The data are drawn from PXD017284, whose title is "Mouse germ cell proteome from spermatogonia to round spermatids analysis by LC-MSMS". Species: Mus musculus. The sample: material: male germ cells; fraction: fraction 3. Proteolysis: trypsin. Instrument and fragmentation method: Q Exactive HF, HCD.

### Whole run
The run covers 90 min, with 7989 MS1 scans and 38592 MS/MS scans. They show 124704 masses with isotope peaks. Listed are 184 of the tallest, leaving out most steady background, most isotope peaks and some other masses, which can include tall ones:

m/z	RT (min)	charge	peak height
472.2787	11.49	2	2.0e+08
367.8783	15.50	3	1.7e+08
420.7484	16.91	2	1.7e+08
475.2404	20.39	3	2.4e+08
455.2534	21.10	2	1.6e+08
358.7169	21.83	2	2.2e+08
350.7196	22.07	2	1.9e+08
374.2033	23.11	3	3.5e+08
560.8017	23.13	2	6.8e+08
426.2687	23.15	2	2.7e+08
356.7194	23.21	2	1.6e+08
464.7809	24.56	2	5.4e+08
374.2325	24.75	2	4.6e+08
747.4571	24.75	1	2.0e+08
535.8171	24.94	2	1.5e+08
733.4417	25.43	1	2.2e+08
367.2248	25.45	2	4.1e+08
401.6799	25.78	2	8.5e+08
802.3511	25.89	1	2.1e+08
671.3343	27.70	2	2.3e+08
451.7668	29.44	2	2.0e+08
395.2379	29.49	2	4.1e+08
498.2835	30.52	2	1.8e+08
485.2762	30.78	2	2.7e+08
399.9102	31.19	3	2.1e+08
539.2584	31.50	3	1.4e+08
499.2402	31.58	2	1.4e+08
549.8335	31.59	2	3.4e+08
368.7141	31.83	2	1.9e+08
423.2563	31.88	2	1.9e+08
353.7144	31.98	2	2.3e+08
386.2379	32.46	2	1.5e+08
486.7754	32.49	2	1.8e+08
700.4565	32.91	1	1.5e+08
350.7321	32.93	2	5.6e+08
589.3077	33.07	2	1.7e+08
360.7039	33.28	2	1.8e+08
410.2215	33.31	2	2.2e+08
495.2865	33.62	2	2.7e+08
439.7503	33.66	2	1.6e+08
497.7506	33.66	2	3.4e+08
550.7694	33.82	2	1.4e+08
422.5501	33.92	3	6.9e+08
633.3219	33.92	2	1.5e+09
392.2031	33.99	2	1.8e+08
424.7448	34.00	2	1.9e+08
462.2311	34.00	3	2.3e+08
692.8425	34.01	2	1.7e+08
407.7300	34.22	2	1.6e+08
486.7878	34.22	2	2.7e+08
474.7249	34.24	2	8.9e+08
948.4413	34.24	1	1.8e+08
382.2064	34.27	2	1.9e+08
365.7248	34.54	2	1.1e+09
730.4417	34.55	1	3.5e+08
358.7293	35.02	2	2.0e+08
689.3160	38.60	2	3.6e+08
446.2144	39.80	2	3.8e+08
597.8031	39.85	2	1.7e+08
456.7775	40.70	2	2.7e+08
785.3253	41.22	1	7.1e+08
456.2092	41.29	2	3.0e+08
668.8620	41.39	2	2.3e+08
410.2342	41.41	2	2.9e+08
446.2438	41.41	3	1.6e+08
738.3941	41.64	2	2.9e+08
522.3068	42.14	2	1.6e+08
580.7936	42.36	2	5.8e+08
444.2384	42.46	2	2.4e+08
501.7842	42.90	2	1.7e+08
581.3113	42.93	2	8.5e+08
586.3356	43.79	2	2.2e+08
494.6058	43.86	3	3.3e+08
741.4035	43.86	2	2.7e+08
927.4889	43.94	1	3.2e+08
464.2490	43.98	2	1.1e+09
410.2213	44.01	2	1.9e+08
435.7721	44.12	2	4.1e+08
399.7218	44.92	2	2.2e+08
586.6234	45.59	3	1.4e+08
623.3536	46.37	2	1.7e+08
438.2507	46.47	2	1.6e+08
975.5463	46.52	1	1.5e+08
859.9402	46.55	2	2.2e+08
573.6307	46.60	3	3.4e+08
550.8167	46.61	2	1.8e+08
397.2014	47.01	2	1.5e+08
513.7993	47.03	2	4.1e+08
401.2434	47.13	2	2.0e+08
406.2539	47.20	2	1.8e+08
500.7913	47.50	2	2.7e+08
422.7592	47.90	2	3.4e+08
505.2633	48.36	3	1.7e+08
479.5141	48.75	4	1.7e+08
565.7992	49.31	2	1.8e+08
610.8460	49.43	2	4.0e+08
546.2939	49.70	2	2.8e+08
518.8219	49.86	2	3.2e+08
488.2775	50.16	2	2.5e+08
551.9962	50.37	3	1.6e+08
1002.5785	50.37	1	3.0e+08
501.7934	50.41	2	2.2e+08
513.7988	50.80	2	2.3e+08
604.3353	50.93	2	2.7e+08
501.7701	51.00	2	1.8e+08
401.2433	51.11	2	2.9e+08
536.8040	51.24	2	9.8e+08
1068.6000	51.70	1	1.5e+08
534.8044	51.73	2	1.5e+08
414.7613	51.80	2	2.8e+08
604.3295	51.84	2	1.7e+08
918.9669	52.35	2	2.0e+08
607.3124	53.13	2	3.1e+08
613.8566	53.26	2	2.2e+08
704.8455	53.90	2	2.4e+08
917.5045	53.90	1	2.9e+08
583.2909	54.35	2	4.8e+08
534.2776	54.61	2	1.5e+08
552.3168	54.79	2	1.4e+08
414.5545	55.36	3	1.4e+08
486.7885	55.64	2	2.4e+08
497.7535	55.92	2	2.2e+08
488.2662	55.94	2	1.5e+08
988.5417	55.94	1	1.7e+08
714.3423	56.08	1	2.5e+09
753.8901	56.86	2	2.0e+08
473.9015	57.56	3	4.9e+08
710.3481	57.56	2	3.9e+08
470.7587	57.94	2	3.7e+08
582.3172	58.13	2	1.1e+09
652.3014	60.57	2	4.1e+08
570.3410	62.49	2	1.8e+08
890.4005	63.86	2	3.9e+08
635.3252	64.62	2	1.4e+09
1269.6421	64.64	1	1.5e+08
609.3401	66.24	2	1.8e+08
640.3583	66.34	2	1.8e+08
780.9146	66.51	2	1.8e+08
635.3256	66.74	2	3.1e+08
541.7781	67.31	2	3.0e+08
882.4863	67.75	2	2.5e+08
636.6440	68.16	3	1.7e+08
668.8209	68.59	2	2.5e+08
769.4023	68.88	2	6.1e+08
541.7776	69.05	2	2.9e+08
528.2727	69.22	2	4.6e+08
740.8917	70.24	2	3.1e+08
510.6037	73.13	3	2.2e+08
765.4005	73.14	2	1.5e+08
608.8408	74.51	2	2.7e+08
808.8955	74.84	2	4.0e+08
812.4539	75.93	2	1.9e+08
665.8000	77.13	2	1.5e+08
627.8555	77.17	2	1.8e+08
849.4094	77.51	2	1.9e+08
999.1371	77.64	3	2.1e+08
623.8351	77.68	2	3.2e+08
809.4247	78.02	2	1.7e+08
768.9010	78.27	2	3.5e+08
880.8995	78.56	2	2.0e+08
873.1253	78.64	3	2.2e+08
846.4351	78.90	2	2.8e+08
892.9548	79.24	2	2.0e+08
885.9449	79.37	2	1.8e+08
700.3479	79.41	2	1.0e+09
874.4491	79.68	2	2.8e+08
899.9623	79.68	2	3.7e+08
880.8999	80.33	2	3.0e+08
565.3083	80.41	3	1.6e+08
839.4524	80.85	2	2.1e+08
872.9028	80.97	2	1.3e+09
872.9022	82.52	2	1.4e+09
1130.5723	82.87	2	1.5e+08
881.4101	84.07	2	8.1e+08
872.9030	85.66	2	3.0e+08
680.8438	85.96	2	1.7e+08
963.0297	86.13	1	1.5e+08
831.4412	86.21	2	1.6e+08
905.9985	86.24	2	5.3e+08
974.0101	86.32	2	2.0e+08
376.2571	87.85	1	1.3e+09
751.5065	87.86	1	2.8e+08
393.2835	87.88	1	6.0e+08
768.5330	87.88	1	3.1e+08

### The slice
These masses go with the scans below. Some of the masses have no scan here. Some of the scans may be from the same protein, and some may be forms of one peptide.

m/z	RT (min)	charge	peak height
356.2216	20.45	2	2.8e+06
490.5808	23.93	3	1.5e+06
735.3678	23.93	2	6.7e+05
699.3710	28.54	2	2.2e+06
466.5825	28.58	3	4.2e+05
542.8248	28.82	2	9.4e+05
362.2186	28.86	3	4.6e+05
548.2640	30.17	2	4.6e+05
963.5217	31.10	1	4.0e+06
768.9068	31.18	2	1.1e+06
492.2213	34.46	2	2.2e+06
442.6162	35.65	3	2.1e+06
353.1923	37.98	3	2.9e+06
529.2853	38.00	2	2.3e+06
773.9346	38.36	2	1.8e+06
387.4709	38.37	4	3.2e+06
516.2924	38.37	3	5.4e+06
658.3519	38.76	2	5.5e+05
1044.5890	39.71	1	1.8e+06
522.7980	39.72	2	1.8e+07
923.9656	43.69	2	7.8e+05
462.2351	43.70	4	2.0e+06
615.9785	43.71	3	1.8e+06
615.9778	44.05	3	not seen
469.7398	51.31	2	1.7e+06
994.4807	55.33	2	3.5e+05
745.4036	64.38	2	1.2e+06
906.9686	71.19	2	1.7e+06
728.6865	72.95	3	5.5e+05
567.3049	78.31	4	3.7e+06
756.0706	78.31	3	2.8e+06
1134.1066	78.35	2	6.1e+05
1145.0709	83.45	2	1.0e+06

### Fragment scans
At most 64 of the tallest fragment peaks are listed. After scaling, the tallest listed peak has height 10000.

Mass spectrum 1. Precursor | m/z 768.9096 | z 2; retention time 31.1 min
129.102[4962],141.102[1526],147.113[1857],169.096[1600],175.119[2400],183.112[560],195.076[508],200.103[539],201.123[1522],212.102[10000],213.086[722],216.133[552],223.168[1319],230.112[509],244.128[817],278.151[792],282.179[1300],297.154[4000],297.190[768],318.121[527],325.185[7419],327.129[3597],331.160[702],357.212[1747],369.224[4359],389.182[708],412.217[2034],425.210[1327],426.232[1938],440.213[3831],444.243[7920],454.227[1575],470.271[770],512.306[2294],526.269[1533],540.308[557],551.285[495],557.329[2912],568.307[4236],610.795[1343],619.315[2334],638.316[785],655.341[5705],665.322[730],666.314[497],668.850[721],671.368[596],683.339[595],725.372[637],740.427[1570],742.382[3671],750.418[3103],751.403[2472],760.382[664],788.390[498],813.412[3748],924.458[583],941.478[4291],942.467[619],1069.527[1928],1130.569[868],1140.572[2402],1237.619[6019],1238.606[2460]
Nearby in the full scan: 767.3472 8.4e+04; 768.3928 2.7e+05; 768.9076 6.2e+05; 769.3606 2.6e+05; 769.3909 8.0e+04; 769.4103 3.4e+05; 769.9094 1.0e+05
Assignments: 175.119 (y1), 369.224 (y3), 470.271 (y4), 742.382 (y7), 813.412 (y8), 941.478 (y9), 1069.527 (y10), 1140.572 (y11), 1237.619 (y12), 619.315 (y12²⁺), 668.850 (y13²⁺), 201.123 (b2), 924.458 (y9-NH3), 526.269 (y10-H2O²⁺), 183.112 (b2-H2O), 282.179 (b3-H2O), 297.154 (int(PAQ)), 425.210 (int(PAQQ))
Peptide: LSVPAQQASGQTPPR
Confidence: 99%
Alternative assignments: n/a
Protein: ETS-related transcription factor Elf-2 (Elf2, Q9JHC9)

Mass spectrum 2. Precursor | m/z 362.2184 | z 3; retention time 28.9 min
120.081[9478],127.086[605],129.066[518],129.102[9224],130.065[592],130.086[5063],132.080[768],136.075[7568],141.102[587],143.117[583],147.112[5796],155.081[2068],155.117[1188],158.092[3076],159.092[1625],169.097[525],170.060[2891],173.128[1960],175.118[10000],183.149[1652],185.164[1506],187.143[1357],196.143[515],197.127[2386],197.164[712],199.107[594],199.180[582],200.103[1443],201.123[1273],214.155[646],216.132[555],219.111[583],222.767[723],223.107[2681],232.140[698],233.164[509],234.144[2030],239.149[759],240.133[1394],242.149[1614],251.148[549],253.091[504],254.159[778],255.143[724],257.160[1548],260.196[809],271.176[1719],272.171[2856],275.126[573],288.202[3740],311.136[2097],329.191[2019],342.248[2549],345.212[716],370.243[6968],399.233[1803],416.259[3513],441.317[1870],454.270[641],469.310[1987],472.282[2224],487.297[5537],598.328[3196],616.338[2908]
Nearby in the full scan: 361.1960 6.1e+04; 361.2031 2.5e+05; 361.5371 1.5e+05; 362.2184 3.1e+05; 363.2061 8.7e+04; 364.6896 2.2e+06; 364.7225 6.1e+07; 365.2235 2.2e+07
Assignments: 175.118 (y1), 288.202 (y2), 416.259 (y3), 487.297 (y4), 616.338 (y5), 257.160 (b3), 370.243 (b4), 469.310 (b5), 158.092 (y1-NH3), 271.176 (y2-NH3), 598.328 (y5-H2O), 169.097 (b2-NH3), 239.149 (b3-H2O), 240.133 (b3-NH3), 120.081 (b3-H2O²⁺), 342.248 (a4), 441.317 (a5), 129.066 (int(GA)), 200.103 (int(AQ)), 214.155 (int(QL-CO)), 242.149 (int(QL))
Peptide: KGALVEAQLR
Confidence: 99%
Alternative assignments: n/a
Protein: Rab11 family-interacting protein 1 (Rab11fip1, Q9D620)

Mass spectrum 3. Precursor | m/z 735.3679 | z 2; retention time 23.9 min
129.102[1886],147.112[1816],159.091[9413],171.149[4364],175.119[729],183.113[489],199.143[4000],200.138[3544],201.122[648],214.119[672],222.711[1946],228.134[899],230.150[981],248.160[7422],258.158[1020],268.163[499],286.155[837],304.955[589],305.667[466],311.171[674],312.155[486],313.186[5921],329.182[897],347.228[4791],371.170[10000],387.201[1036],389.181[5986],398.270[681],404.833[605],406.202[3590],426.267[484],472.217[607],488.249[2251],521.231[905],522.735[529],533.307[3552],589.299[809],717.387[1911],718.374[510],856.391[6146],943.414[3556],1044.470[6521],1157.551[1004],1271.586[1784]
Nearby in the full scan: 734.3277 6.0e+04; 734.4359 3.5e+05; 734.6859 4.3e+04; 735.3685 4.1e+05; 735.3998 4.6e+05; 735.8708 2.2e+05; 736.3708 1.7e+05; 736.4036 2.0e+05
Assignments: 175.119 (y1), 406.202 (y4), 521.231 (y5), 856.391 (y8), 943.414 (y9), 472.217 (y9²⁺), 1044.470 (y10), 522.735 (y10²⁺), 1157.551 (y11), 1271.586 (y12), 199.143 (b2), 313.186 (b3), 426.267 (b4), 389.181 (y4-NH3), 371.170 (y7-H2O²⁺), 171.149 (a2), 200.138 (int(NI-CO)), 214.119 (int(VN)), 228.134 (int(NI)), 311.171 (int(NIT-H2O)), 329.182 (int(NIT))
Peptide: VVNITSPTHDGSSR
Confidence: 99%
Alternative assignments: n/a
Protein: ETS-related transcription factor Elf-2 (Elf2, Q9JHC9)

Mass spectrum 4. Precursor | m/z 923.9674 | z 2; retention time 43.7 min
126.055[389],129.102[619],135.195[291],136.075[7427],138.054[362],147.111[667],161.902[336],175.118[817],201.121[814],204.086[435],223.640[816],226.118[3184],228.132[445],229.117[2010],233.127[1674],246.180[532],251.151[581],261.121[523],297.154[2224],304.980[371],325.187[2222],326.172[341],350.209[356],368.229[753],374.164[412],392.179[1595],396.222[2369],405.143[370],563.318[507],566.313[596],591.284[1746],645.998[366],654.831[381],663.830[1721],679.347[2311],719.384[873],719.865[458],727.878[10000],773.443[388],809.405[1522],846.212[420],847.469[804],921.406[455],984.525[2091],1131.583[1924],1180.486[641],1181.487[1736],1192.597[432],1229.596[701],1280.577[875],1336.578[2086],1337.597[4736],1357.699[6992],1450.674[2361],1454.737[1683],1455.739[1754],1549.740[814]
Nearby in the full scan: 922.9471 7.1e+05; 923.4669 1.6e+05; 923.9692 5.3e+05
Assignments: 147.111 (y1), 246.180 (y2), 563.318 (y5), 847.469 (y7), 984.525 (y8), 1131.583 (y9), 566.313 (y9²⁺), 1357.699 (y11), 679.347 (y11²⁺), 1454.737 (y12), 727.878 (y12²⁺), 809.405 (y13²⁺), 229.117 (b2), 392.179 (b3), 129.102 (y1-H2O), 374.164 (b3-H2O), 201.121 (a2), 233.127 (int(YP-CO)), 261.121 (int(YP)), 136.075 (imm Y), 1455.739 (y12 iso1)
Peptide: IDYPPEFHQRPGYVK at M+1
Confidence: 99%
Alternative assignments: n/a
Protein: YTH domain-containing protein 1 (Ythdc1, E9Q5K9)

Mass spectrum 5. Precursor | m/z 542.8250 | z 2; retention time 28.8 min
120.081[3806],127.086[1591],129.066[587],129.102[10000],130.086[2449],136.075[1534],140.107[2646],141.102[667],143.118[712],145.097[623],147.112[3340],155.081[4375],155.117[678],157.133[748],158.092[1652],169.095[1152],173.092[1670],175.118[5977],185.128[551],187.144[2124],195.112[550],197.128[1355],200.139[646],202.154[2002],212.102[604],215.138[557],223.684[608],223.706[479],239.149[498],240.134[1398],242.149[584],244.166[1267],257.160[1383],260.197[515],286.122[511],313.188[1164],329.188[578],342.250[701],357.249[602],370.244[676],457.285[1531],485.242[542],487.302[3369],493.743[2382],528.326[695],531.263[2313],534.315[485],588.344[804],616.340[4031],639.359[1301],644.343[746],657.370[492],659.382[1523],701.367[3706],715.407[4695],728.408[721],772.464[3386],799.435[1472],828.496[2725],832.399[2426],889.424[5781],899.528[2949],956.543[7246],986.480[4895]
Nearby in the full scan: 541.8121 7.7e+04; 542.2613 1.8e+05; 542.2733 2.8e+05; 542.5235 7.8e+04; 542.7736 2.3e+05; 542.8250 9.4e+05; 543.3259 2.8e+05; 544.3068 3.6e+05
Same neutral mass as scan 2, in a different charge state and at about the same time. The peaks in common include scan 2's b3, b4, y1, y4 and y5.
Assignments: 175.118 (y1), 487.302 (y4), 616.340 (y5), 715.407 (y6), 828.496 (y7), 899.528 (y8), 956.543 (y9), 257.160 (b3), 370.244 (b4), 158.092 (y1-NH3), 169.095 (b2-NH3), 239.149 (b3-H2O), 240.134 (b3-NH3), 342.250 (a4), 534.315 (parent-NH3²⁺), 242.149 (int(GAL)), 313.188 (int(AQL))
Peptide: KGALVEAQLR
Confidence: 99%
Alternative assignments: n/a
Protein: Rab11 family-interacting protein 1 (Rab11fip1, Q9D620)

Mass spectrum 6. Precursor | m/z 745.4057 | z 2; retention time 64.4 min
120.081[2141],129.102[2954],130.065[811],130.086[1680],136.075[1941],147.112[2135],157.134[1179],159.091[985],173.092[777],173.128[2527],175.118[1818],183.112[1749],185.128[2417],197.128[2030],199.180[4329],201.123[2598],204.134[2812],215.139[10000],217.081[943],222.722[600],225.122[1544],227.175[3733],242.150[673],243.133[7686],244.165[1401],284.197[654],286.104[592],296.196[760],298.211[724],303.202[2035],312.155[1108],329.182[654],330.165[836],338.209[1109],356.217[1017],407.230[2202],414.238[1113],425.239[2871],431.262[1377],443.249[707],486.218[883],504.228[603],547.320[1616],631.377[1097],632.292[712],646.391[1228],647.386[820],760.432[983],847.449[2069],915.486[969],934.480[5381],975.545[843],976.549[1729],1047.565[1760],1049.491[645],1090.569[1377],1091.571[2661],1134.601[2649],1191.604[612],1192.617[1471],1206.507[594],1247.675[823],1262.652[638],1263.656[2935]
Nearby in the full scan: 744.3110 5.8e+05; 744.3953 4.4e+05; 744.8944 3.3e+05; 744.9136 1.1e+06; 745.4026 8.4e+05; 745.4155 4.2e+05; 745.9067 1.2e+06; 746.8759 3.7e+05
Assignments: 147.112 (y1), 204.134 (y2), 303.202 (y3), 431.262 (y4), 631.377 (y6), 847.449 (y8), 934.480 (y9), 1047.565 (y10), 1134.601 (y11), 1247.675 (y12), 243.133 (b2), 356.217 (b3), 443.249 (b4), 129.102 (y1-H2O), 130.086 (y1-NH3), 414.238 (y4-NH3), 225.122 (b2-H2O), 338.209 (b3-H2O), 425.239 (b4-H2O), 215.139 (a2), 173.128 (int(LS-CO)), 183.112 (int(LS-H2O)), 199.180 (int(LL-CO)), 201.123 (int(LS)), 217.081 (int(SE)), 227.175 (int(LL)), 242.150 (int(LQ)), 312.155 (int(ESL-H2O)), 329.182 (int(SLQ)), 330.165 (int(ESL))
Peptide: ELLSISSESLQVGK
Confidence: 99%
Alternative assignments: n/a
Protein: Suppressor of IKBKE 1 (Sike1, Q9CPR7)

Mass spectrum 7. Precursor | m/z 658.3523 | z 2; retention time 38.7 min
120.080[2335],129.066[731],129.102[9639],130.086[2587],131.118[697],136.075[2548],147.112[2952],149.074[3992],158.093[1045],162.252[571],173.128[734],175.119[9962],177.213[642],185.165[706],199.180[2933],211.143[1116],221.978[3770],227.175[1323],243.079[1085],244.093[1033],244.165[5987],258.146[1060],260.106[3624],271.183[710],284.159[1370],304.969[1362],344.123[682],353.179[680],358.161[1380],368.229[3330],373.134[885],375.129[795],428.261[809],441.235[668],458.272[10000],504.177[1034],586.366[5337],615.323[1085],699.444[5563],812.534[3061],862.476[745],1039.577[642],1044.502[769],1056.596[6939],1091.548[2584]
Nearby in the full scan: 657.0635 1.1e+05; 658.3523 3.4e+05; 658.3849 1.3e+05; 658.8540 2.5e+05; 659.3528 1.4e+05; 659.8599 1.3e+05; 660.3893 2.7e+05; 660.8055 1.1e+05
Assignments: 175.119 (y1), 458.272 (y4), 586.366 (y5), 699.444 (y6), 812.534 (y7), 1056.596 (y9), 260.106 (b2), 375.129 (b3), 504.177 (b4), 158.093 (y1-NH3), 1039.577 (y9-NH3), 243.079 (b2-NH3), 199.180 (int(LL-CO)), 227.175 (int(LL)), 244.093 (int(QD)), 284.159 (int(PVS)), 358.161 (int(DEL)), 373.134 (int(QDE))
Peptide: MQDELLKPVSR
Confidence: 99%
Alternative assignments: n/a
Protein: Little elongation complex subunit 2 (Ice2, Q3UZ18)

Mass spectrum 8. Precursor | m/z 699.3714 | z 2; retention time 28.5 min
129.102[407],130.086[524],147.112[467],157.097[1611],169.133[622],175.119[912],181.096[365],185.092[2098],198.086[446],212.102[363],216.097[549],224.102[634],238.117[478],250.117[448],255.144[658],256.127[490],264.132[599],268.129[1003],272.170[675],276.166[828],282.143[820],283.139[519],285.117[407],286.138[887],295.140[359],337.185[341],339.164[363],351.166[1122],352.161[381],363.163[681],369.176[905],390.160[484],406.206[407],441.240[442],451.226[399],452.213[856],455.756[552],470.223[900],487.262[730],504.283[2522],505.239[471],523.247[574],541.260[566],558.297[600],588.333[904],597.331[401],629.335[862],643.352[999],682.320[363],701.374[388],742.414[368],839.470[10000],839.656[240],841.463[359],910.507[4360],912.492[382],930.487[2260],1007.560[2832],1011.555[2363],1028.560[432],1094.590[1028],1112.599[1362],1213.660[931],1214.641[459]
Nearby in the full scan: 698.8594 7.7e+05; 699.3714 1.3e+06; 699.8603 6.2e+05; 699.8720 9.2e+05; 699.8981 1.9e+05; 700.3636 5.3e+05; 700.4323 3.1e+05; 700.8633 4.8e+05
Assignments: 175.119 (y1), 272.170 (y2), 643.352 (y7), 742.414 (y8), 839.470 (y9), 910.507 (y10), 455.756 (y10²⁺), 1011.555 (y11), 1112.599 (y12), 1213.660 (y13), 185.092 (b2), 286.138 (b3), 255.144 (y2-NH3), 1094.590 (y12-H2O), 268.129 (b3-H2O), 369.176 (b4-H2O), 470.223 (b5-H2O), 541.260 (b6-H2O), 157.097 (a2)
Peptide: SPTTTAPVSAAAAPR
Confidence: 99%
Alternative assignments: n/a
Protein: ETS-related transcription factor Elf-2 (Elf2, Q9JHC9)
Probably mixed in: GGPASVPSASPGTSVK (2+, m/z 699.86): 147.112 (y1), 212.102 (b3), 283.139 (b4), 588.333 (y6), 930.487 (y10)

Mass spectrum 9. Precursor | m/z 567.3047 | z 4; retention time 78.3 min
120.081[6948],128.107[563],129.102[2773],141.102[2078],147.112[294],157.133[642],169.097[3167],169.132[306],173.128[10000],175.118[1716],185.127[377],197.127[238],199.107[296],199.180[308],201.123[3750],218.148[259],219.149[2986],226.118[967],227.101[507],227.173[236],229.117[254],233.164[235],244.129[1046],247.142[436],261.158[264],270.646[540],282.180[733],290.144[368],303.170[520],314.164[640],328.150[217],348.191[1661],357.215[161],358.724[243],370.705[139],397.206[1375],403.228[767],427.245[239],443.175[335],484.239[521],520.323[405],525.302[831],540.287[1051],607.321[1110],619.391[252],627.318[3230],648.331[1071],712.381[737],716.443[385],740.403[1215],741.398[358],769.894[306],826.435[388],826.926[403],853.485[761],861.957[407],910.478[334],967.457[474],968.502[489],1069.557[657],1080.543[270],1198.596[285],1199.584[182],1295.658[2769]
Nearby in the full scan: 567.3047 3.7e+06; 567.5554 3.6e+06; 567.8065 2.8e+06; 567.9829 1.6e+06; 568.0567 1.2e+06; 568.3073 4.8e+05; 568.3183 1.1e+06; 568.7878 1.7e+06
Assignments: 175.118 (y1), 290.144 (y2), 403.228 (y3), 540.287 (y4), 270.646 (y4²⁺), 627.318 (y5), 314.164 (y5²⁺), 740.403 (y6), 370.705 (y6²⁺), 853.485 (y7), 427.245 (y7²⁺), 968.502 (y8), 1069.557 (y9), 1198.596 (y10), 1295.658 (y11), 648.331 (y11²⁺), 712.381 (y12²⁺), 769.894 (y13²⁺), 826.435 (y14²⁺), 861.957 (y15²⁺), 910.478 (y16²⁺), 607.321 (y16³⁺), 201.123 (b2), 348.191 (b3), 173.128 (a2), 141.102 (int(PA-CO)), 157.133 (int(AL-CO)), 169.097 (int(PA)), 169.132 (int(VP-CO)), 185.127 (int(AL)), 197.127 (int(VP)), 199.107 (int(PE-CO)), 199.180 (int(LL-CO)), 219.149 (int(FV-CO)), 227.101 (int(PE)), 227.173 (int(LL)), 229.117 (int(LD)), 233.164 (int(LF-CO)), 244.129 (int(DK)), 247.142 (int(FV)), 261.158 (int(LF)), 282.180 (int(PAL)), 328.150 (int(PET)), 357.215 (int(LDK)), 397.206 (int(PALD)), 443.175 (int(PETD)), 525.302 (int(PALDK)), 120.081 (imm F)
Peptide: SLFVPALDKPETDLLSHLDR
Confidence: 99%
Alternative assignments: n/a
Protein: Dual specificity protein phosphatase 12 (Dusp12, Q9D0T2)

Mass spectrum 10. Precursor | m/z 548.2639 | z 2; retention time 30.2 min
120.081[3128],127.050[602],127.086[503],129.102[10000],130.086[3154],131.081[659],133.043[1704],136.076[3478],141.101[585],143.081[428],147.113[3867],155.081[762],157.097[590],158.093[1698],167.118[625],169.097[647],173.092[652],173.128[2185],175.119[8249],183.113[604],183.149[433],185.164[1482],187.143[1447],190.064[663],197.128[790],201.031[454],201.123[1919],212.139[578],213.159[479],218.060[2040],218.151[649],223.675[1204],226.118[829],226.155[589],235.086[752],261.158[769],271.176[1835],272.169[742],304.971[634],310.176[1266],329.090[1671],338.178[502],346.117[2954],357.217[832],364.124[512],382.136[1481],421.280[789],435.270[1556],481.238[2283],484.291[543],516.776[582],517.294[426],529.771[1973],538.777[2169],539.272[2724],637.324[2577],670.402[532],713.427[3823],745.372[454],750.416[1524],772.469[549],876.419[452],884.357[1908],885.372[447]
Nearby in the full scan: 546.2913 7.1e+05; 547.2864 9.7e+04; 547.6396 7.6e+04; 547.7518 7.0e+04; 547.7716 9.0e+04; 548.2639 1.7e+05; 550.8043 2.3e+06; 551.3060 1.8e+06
Assignments: 147.113 (y1), 310.176 (y2), 481.238 (y4), 637.324 (y6), 750.416 (y7), 218.060 (b2), 346.117 (b3), 129.102 (y1-H2O), 130.086 (y1-NH3), 329.090 (b3-NH3), 133.043 (a1), 190.064 (a2), 136.076 (imm Y)
Peptide: C(+57.02)GQLGVGNYK
Confidence: 99%
Alternative assignments: n/a
Protein: Serine/threonine-protein kinase Nek9 (Nek9, Q8K1R7)

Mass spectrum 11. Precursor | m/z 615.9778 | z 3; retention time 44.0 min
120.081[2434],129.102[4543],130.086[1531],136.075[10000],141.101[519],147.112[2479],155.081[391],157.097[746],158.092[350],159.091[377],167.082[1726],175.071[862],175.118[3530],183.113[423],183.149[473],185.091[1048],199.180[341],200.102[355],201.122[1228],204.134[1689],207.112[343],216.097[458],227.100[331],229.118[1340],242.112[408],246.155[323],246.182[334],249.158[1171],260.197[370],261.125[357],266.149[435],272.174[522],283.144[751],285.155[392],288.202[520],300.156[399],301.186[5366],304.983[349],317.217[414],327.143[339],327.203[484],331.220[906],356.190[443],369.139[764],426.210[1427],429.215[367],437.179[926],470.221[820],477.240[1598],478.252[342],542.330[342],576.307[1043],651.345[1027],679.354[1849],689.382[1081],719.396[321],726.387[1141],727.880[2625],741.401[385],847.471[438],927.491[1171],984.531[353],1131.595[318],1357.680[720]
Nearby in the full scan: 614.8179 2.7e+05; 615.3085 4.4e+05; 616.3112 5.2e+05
Assignments: 147.112 (y1), 246.182 (y2), 847.471 (y7), 984.531 (y8), 1131.595 (y9), 1357.680 (y11), 679.354 (y11²⁺), 727.880 (y12²⁺), 229.118 (b2), 129.102 (y1-H2O), 130.086 (y1-NH3), 201.122 (a2), 120.081 (imm F), 136.075 (imm Y)
Peptide: IDYPPEFHQRPGYVK
Confidence: 99%
Alternative assignments: n/a
Protein: YTH domain-containing protein 1 (Ythdc1, E9Q5K9)

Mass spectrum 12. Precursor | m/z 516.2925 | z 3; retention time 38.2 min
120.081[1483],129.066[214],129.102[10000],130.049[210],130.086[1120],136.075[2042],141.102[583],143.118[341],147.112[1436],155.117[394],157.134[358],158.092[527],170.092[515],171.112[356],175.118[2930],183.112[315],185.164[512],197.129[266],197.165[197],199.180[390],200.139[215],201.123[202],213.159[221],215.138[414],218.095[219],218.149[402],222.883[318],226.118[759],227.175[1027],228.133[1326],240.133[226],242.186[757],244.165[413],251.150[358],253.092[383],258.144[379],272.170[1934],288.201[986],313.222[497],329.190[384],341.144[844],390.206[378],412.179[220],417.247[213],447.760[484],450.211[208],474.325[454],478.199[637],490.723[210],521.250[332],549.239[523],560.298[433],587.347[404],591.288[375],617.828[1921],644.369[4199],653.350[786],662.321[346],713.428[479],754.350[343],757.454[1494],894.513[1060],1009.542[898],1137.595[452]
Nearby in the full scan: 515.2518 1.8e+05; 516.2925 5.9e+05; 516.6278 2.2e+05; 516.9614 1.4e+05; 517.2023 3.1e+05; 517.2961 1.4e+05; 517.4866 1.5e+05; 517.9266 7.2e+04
Assignments: 175.118 (y1), 417.247 (y3), 587.347 (y5), 644.369 (y6), 757.454 (y7), 894.513 (y8), 447.760 (y8²⁺), 1009.542 (y9), 1137.595 (y10), 617.828 (y11²⁺), 242.186 (b2), 313.222 (b3), 158.092 (y1-NH3), 560.298 (y10-H2O²⁺), 197.129 (b4-NH3²⁺), 228.133 (int(GAV)), 341.144 (int(PQD)), 412.179 (int(APQD)), 478.199 (int(PQDH)), 591.288 (int(PQDHI))
Peptide: IKAPQDHIGAVLER
Confidence: 99%
Alternative assignments: n/a
Protein: Nucleolar GTP-binding protein 2 (Gnl2, Q99LH1)

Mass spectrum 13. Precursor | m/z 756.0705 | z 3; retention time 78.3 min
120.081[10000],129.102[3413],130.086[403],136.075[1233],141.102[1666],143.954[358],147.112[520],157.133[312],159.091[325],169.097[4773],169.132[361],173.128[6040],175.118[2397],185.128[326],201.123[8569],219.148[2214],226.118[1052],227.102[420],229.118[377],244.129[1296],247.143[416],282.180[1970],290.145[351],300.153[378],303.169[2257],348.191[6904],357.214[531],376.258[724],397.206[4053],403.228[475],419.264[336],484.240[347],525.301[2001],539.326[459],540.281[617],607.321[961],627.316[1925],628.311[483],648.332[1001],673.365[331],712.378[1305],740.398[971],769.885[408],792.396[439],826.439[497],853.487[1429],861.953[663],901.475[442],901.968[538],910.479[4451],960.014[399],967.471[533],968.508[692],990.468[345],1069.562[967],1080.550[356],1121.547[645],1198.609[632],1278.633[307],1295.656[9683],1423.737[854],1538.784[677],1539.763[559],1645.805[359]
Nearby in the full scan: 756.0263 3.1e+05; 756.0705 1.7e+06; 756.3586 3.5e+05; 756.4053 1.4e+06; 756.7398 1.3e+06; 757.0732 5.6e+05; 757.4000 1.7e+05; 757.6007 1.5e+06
Same neutral mass as scan 9, at another charge and at about the same time. Recurring here: that scan's y10, y11, y11²⁺, y12²⁺, y13²⁺, y14²⁺, y15²⁺ and y16²⁺.
Assignments: 175.118 (y1), 290.145 (y2), 403.228 (y3), 540.281 (y4), 627.316 (y5), 740.398 (y6), 853.487 (y7), 968.508 (y8), 1069.562 (y9), 1198.609 (y10), 1295.656 (y11), 648.332 (y11²⁺), 1423.737 (y12), 712.378 (y12²⁺), 1538.784 (y13), 769.885 (y13²⁺), 826.439 (y14²⁺), 861.953 (y15²⁺), 910.479 (y16²⁺), 960.014 (y17²⁺), 201.123 (b2), 348.191 (b3), 1278.633 (y11-NH3), 901.475 (y16-H2O²⁺), 901.968 (y16-NH3²⁺), 173.128 (a2), 141.102 (int(PA-CO)), 157.133 (int(AL-CO)), 169.097 (int(PA)), 185.128 (int(AL)), 219.148 (int(FV-CO)), 227.102 (int(PE)), 229.118 (int(LD)), 244.129 (int(DK)), 247.143 (int(FV)), 282.180 (int(PAL)), 300.153 (int(ALD)), 357.214 (int(LDK)), 397.206 (int(PALD)), 525.301 (int(PALDK)), 120.081 (imm F)
Peptide: SLFVPALDKPETDLLSHLDR
Confidence: 99%
Alternative assignments: n/a
Protein: Dual specificity protein phosphatase 12 (Dusp12, Q9D0T2)

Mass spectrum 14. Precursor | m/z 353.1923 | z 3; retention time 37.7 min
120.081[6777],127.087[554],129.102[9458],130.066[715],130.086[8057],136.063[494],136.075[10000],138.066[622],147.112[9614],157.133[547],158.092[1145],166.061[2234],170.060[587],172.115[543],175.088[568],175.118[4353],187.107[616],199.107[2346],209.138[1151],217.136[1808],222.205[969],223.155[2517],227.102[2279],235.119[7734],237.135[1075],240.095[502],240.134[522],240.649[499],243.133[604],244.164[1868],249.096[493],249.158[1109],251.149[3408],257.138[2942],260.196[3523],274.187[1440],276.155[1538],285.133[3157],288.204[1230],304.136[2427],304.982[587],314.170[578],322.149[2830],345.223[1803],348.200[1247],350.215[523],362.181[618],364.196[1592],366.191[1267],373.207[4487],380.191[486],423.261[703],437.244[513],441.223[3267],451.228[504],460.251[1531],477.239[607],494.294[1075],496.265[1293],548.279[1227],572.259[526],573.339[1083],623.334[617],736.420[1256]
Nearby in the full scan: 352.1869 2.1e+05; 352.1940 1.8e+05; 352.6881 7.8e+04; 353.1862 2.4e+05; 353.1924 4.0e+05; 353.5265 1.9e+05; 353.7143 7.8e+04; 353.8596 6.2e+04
Assignments: 147.112 (y1), 260.196 (y2), 423.261 (y3), 494.294 (y4), 623.334 (y5), 736.420 (y6), 437.244 (y7²⁺), 322.149 (b3), 129.102 (y1-H2O), 130.086 (y1-NH3), 304.136 (b3-H2O), 314.170 (int(IEA)), 348.200 (int(PHI)), 362.181 (int(HIE-H2O)), 380.191 (int(HIE)), 451.228 (int(HIEA)), 548.279 (int(PHIEA)), 136.075 (imm Y)
Peptide: SPHIEAYLK
Confidence: 99%
Alternative assignments: n/a
Protein: Nucleolar GTP-binding protein 2 (Gnl2, Q99LH1)

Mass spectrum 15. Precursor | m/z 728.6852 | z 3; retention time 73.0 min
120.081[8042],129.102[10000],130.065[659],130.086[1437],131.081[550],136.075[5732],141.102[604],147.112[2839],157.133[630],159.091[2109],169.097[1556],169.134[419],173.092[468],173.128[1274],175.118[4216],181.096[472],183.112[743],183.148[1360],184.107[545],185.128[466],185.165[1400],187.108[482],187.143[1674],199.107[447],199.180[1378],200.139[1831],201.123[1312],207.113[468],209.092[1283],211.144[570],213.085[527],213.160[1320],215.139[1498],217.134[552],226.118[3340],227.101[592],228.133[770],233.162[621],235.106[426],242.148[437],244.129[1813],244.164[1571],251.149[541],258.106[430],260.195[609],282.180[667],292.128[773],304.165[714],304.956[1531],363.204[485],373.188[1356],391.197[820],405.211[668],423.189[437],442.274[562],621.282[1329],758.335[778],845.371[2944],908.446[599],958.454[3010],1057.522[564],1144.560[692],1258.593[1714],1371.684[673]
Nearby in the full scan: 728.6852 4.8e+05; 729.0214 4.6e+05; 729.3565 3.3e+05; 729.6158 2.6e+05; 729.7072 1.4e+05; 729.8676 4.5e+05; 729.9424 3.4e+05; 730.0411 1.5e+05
Assignments: 175.118 (y1), 405.211 (y3), 621.282 (y5), 758.335 (y6), 845.371 (y7), 423.189 (y7²⁺), 958.454 (y8), 1057.522 (y9), 1144.560 (y10), 1258.593 (y11), 1371.684 (y12), 244.129 (b2), 391.197 (b3), 226.118 (b2-H2O), 227.101 (b2-NH3), 373.188 (b3-H2O), 908.446 (b8-H2O), 363.204 (a3), 120.081 (imm F)
Peptide: DKFSSTFINSVISHTDTER
Confidence: 99%
Alternative assignments: n/a
Protein: Condensin-2 complex subunit D3 (Ncapd3, Q6ZQK0)

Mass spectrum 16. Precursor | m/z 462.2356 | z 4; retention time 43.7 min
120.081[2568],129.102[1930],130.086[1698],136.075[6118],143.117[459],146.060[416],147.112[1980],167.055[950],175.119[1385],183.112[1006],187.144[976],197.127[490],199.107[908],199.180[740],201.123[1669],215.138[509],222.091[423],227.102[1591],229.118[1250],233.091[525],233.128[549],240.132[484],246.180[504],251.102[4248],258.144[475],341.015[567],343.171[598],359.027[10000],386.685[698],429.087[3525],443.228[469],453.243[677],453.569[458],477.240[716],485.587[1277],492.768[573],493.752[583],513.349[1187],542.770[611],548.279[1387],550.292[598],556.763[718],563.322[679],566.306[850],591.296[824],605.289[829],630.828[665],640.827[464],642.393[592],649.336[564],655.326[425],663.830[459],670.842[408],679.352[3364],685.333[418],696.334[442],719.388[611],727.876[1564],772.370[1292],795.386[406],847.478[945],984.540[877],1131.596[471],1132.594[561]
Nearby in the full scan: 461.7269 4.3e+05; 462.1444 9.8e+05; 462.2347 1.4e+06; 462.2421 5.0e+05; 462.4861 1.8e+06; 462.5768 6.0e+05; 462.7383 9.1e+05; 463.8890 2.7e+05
Same neutral mass as scan 11, at another charge and at about the same time. Recurring here: scan 11's b2, y1, y2, y7, y8, y9, y11²⁺ and y12²⁺.
Assignments: 147.112 (y1), 246.180 (y2), 563.322 (y5), 847.478 (y7), 984.540 (y8), 492.768 (y8²⁺), 1131.596 (y9), 566.306 (y9²⁺), 630.828 (y10²⁺), 679.352 (y11²⁺), 453.243 (y11³⁺), 727.876 (y12²⁺), 485.587 (y12³⁺), 229.118 (b2), 129.102 (y1-H2O), 130.086 (y1-NH3), 670.842 (y11-NH3²⁺), 201.123 (a2), 795.386 (int(PEFHQR)), 120.081 (imm F), 136.075 (imm Y), 1132.594 (y9 iso1)
Peptide: IDYPPEFHQRPGYVK
Confidence: 99%
Alternative assignments: n/a
Protein: YTH domain-containing protein 1 (Ythdc1, E9Q5K9)

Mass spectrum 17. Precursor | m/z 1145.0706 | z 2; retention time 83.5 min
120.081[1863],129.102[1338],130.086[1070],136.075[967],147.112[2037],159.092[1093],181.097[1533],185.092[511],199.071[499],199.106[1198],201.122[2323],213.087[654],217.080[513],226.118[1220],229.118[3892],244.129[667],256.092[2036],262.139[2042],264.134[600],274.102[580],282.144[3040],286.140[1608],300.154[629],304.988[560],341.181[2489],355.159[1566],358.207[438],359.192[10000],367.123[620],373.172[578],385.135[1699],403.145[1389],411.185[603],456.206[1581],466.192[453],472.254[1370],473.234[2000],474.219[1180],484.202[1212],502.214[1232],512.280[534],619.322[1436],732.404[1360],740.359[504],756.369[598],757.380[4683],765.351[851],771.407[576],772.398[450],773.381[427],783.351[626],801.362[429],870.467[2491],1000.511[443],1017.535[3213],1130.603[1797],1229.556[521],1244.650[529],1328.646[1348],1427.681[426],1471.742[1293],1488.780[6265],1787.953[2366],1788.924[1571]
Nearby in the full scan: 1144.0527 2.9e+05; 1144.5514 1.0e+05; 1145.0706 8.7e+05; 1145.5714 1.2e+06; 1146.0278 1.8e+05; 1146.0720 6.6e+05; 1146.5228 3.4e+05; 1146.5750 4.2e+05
Assignments: 147.112 (y1), 262.139 (y2), 359.192 (y3), 473.234 (y4), 757.380 (y7), 870.467 (y8), 1017.535 (y9), 1244.650 (y11), 1488.780 (y13), 229.118 (b2), 286.140 (b3), 373.172 (b4), 502.214 (b5), 801.362 (b8), 129.102 (y1-H2O), 130.086 (y1-NH3), 244.129 (y2-H2O), 341.181 (y3-H2O), 456.206 (y4-NH3), 740.359 (y7-NH3), 1000.511 (y9-NH3), 1471.742 (y13-NH3), 355.159 (b4-H2O), 484.202 (b5-H2O), 783.351 (b8-H2O), 201.122 (a2), 474.219 (a5), 181.097 (int(PT-H2O)), 185.092 (int(PN(+0.98)-CO)), 199.071 (int(SE-H2O)), 199.106 (int(PT)), 213.087 (int(PN(+0.98))), 217.080 (int(SE)), 256.092 (int(EGS-H2O)), 274.102 (int(EGS)), 282.144 (int(PTT-H2O)), 300.154 (int(PTT)), 403.145 (int(EGSE)), 472.254 (int(PFNL)), 619.322 (int(PFNLF)), 732.404 (int(PFNLFI)), 120.081 (imm F)
Peptide: VEGSEPTTPFNLFIGNLNPN(+0.98)K
Confidence: 98%
Alternative assignments: n/a
Protein: Nucleolin (Ncl, P09405)

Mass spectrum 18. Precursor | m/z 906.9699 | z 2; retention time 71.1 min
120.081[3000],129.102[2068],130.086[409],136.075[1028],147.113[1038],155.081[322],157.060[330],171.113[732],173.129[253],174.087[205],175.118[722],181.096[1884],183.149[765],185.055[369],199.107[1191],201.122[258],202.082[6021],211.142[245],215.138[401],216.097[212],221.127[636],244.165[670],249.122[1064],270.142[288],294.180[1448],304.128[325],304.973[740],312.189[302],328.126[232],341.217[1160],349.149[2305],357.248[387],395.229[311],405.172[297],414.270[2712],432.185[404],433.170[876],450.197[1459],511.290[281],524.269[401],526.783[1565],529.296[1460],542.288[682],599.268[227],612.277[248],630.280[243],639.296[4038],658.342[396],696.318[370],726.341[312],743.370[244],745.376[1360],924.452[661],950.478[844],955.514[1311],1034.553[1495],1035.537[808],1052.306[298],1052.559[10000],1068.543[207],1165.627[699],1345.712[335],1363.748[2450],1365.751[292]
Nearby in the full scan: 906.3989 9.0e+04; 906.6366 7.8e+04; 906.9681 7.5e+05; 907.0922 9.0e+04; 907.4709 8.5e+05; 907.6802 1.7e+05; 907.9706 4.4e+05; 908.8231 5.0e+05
Assignments: 147.113 (y1), 357.248 (y3), 414.270 (y4), 529.296 (y5), 658.342 (y6), 745.376 (y7), 955.514 (y9), 1052.559 (y10), 526.783 (y10²⁺), 1363.748 (y13), 202.082 (b2), 349.149 (b3), 450.197 (b4), 129.102 (y1-H2O), 130.086 (y1-NH3), 1034.553 (y10-H2O), 1035.537 (y10-NH3), 185.055 (b2-NH3), 432.185 (b4-H2O), 433.170 (b4-NH3), 630.280 (b6-H2O), 743.370 (b7-H2O), 174.087 (a2), 155.081 (int(GP)), 171.113 (int(TP-CO)), 173.129 (int(IS-CO)), 181.096 (int(TP-H2O)), 183.149 (int(LP-CO)), 199.107 (int(TP)), 201.122 (int(IS)), 211.142 (int(LP)), 215.138 (int(TL)), 221.127 (int(FT-CO)), 249.122 (int(FT)), 294.180 (int(PTL-H2O)), 312.189 (int(PTL)), 395.229 (int(PPIS)), 524.269 (int(PPISE)), 599.268 (int(PISEN(+0.98)G)), 639.296 (int(PPISEN(+0.98))), 120.081 (imm F)
Peptide: SNFTPTLPPISEN(+0.98)GPLK
Confidence: 99%
Alternative assignments: n/a
Protein: Condensin-2 complex subunit D3 (Ncapd3, Q6ZQK0)

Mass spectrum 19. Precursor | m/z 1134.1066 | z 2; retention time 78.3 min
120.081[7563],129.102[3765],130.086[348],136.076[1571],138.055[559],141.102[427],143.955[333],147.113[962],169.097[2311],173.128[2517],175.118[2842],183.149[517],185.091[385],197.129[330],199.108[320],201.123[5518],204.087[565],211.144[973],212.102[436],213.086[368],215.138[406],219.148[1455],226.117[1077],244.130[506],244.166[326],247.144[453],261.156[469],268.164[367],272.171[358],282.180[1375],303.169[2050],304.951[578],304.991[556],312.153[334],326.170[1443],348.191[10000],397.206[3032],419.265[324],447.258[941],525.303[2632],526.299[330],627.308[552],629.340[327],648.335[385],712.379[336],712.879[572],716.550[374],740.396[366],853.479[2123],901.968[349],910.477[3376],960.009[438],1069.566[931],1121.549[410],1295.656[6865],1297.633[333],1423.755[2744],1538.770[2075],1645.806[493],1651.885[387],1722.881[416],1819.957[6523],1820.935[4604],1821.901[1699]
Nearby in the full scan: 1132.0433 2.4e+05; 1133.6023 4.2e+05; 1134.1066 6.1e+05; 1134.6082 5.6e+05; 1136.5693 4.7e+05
Assignments: 175.118 (y1), 740.396 (y6), 853.479 (y7), 1069.566 (y9), 1295.656 (y11), 648.335 (y11²⁺), 1423.755 (y12), 712.379 (y12²⁺), 1538.770 (y13), 1651.885 (y14), 1722.881 (y15), 1819.957 (y16), 910.477 (y16²⁺), 960.009 (y17²⁺), 201.123 (b2), 348.191 (b3), 447.258 (b4), 901.968 (y16-NH3²⁺), 526.299 (b5-H2O), 173.128 (a2), 419.265 (a4), 141.102 (int(PA-CO)), 169.097 (int(PA)), 197.129 (int(VP)), 219.148 (int(FV-CO)), 244.130 (int(DK)), 247.144 (int(FV)), 268.164 (int(VPA)), 282.180 (int(PAL)), 397.206 (int(PALD)), 525.303 (int(PALDK)), 120.081 (imm F), 712.879 (y12²⁺ iso1)
Peptide: SLFVPALDKPETDLLSHLDR at M+1
Confidence: 99%
Alternative assignments: n/a
Protein: Dual specificity protein phosphatase 12 (Dusp12, Q9D0T2)

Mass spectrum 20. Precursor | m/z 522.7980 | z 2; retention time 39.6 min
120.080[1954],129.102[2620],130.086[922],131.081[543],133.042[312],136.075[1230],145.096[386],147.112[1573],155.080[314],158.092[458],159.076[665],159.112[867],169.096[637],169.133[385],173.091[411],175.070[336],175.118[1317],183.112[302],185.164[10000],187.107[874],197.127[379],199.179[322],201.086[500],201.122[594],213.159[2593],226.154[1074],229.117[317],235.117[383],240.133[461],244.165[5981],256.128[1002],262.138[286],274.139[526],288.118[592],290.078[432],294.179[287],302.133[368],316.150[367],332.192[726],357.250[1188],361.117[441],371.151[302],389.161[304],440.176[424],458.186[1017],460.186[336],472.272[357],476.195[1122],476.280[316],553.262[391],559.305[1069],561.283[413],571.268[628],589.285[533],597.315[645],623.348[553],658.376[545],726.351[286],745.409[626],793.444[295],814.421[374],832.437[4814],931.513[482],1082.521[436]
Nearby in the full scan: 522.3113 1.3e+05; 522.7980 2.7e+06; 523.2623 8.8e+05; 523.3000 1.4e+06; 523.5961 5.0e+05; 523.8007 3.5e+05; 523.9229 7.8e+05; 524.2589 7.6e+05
Assignments: 147.112 (y1), 244.165 (y2), 357.250 (y3), 472.272 (y4), 559.305 (y5), 658.376 (y6), 745.409 (y7), 832.437 (y8), 931.513 (y9), 213.159 (b2), 129.102 (y1-H2O), 130.086 (y1-NH3), 226.154 (y2-H2O), 814.421 (y8-H2O), 185.164 (a2), 159.112 (int(VS-CO)), 169.096 (int(VS-H2O)), 175.070 (int(SS)), 187.107 (int(VS)), 201.122 (int(DL-CO)), 229.117 (int(DL)), 256.128 (int(VSS-H2O)), 274.139 (int(VSS)), 302.133 (int(VSD)), 316.150 (int(SDL))
Peptide: LVSSVSDLPK
Confidence: 99%
Alternative assignments: n/a
Protein: Hydroxymethylglutaryl-CoA synthase, mitochondrial (Hmgcs2, P54869)

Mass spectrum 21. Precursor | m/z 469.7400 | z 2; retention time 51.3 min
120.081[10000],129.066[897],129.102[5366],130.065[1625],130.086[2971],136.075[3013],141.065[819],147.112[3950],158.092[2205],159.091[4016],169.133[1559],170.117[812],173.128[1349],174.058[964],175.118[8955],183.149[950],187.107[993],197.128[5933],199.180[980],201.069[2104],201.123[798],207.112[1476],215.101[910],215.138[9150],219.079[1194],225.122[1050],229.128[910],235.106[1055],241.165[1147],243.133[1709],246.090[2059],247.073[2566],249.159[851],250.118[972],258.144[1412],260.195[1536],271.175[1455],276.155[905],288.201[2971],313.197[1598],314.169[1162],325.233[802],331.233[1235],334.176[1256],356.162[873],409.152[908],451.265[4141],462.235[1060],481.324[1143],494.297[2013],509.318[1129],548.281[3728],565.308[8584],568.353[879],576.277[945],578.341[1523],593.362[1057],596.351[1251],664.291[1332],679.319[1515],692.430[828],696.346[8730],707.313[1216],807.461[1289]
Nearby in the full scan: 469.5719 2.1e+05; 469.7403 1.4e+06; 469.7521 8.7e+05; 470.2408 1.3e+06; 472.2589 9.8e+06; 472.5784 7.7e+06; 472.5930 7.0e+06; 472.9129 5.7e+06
Assignments: 175.118 (y1), 288.201 (y2), 451.265 (y3), 565.308 (y4), 696.346 (y5), 243.133 (b2), 158.092 (y1-NH3), 271.175 (y2-NH3), 548.281 (y4-NH3), 679.319 (y5-NH3), 225.122 (b2-H2O), 356.162 (b3-H2O), 215.138 (a2), 246.090 (int(MN)), 409.152 (int(MNY)), 136.075 (imm Y)
Peptide: ELMNYLR
Confidence: 99%
Alternative assignments: n/a
Protein: Condensin-2 complex subunit D3 (Ncapd3, Q6ZQK0)

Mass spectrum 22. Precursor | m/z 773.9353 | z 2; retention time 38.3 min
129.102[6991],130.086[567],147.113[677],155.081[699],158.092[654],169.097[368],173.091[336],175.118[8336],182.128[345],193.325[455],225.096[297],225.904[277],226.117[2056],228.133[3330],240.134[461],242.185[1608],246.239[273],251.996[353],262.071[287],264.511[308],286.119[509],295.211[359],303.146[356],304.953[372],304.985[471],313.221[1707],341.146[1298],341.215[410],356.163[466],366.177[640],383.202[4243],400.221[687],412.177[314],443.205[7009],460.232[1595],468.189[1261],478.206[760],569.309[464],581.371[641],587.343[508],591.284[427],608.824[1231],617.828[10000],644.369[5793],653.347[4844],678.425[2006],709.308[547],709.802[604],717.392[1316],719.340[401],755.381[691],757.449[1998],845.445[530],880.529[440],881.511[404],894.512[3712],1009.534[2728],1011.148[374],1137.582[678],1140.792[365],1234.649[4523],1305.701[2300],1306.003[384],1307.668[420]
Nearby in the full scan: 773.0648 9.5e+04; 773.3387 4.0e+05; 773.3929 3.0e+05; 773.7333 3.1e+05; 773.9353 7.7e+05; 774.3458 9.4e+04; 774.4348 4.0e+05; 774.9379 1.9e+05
The same neutral mass as scan 12, in a different charge state and at about the same time. The peaks in common include that scan's y1, y5, y6, y7, y8, y9, y10 and y11²⁺.
Assignments: 175.118 (y1), 587.343 (y5), 644.369 (y6), 757.449 (y7), 894.512 (y8), 1009.534 (y9), 1137.582 (y10), 569.309 (y10²⁺), 1234.649 (y11), 617.828 (y11²⁺), 1305.701 (y12), 653.347 (y12²⁺), 717.392 (y13²⁺), 242.185 (b2), 313.221 (b3), 158.092 (y1-NH3), 400.221 (y3-NH3), 608.824 (y11-H2O²⁺), 295.211 (b3-H2O), 169.097 (int(AP)), 226.117 (int(PQ)), 228.133 (int(GAV)), 341.146 (int(PQD)), 341.215 (int(IGAV)), 366.177 (int(DHI)), 478.206 (int(PQDH)), 591.284 (int(PQDHI))
Peptide: IKAPQDHIGAVLER
Confidence: 99%
Alternative assignments: n/a
Protein: Nucleolar GTP-binding protein 2 (Gnl2, Q99LH1)

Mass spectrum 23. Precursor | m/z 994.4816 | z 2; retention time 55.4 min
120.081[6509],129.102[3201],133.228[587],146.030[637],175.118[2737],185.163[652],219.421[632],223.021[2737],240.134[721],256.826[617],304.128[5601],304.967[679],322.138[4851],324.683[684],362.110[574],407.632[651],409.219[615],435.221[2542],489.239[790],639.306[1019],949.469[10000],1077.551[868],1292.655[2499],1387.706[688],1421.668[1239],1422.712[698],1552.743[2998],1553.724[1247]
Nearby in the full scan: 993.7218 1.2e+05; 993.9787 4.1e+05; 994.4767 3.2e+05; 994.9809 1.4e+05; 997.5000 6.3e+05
Assignments: 175.118 (y1), 639.306 (y5), 949.469 (y8), 1292.655 (y11), 1552.743 (y13), 322.138 (b3), 435.221 (b4), 304.128 (b3-H2O), 120.081 (imm F)
Peptide: SSFIMESQKPNVFSETR at M+1
Confidence: 90%
Alternative assignments: n/a
Protein: Chromosome alignment-maintaining phosphoprotein 1 (Champ1, Q8K327)

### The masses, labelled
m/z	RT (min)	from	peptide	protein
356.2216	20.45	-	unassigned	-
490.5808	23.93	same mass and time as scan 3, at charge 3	VVNITSPTHDGSSR	Elf2
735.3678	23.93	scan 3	VVNITSPTHDGSSR	Elf2
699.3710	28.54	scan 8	SPTTTAPVSAAAAPR	Elf2
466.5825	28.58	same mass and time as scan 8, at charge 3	SPTTTAPVSAAAAPR	Elf2
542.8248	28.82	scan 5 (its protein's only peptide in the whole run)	KGALVEAQLR	Rab11fip1 (rests on one peptide)
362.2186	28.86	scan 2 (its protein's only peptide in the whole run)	KGALVEAQLR	Rab11fip1 (rests on one peptide)
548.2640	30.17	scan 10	C(+57.02)GQLGVGNYK	Nek9
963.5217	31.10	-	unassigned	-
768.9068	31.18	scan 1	LSVPAQQASGQTPPR	Elf2
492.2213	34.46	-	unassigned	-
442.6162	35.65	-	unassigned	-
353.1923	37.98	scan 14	SPHIEAYLK	Gnl2
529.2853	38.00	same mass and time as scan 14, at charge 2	SPHIEAYLK	Gnl2
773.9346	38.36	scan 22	IKAPQDHIGAVLER	Gnl2
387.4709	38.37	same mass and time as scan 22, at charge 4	IKAPQDHIGAVLER	Gnl2
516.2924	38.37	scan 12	IKAPQDHIGAVLER	Gnl2
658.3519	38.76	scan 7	MQDELLKPVSR	Ice2
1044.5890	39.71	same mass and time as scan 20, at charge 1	LVSSVSDLPK	Hmgcs2
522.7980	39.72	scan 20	LVSSVSDLPK	Hmgcs2
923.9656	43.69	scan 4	IDYPPEFHQRPGYVK at M+1	Ythdc1
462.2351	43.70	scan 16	IDYPPEFHQRPGYVK	Ythdc1
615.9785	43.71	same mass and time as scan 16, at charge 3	IDYPPEFHQRPGYVK	Ythdc1
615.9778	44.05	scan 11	IDYPPEFHQRPGYVK	Ythdc1
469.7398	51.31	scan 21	ELMNYLR	Ncapd3
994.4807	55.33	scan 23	SSFIMESQKPNVFSETR at M+1	Champ1
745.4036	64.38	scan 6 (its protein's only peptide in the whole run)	ELLSISSESLQVGK	Sike1 (rests on one peptide)
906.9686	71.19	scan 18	SNFTPTLPPISEN(+0.98)GPLK	Ncapd3
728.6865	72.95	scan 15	DKFSSTFINSVISHTDTER	Ncapd3
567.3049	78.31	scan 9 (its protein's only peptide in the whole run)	SLFVPALDKPETDLLSHLDR	Dusp12 (rests on one peptide)
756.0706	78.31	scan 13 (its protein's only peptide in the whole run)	SLFVPALDKPETDLLSHLDR	Dusp12 (rests on one peptide)
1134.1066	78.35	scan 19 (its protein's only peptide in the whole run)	SLFVPALDKPETDLLSHLDR at M+1	Dusp12 (rests on one peptide)
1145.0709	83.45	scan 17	VEGSEPTTPFNLFIGNLNPN(+0.98)K	Ncl

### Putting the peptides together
- Scans 1, 3 and 8: 3 peptides of ETS-related transcription factor Elf-2 (Elf2, Q9JHC9). These scans cover residues 358-386 and 512-526 of its 593 residues.
- Scans 12, 14 and 22: 2 peptides of Nucleolar GTP-binding protein 2 (Gnl2, Q99LH1). These scans cover residues 234-242 and 387-400 of its 728 residues.
- Scans 15, 18 and 21: 3 peptides of Condensin-2 complex subunit D3 (Ncapd3, Q6ZQK0). These scans cover residues 691-709, 1216-1222 and 1334-1350 of its 1506 residues.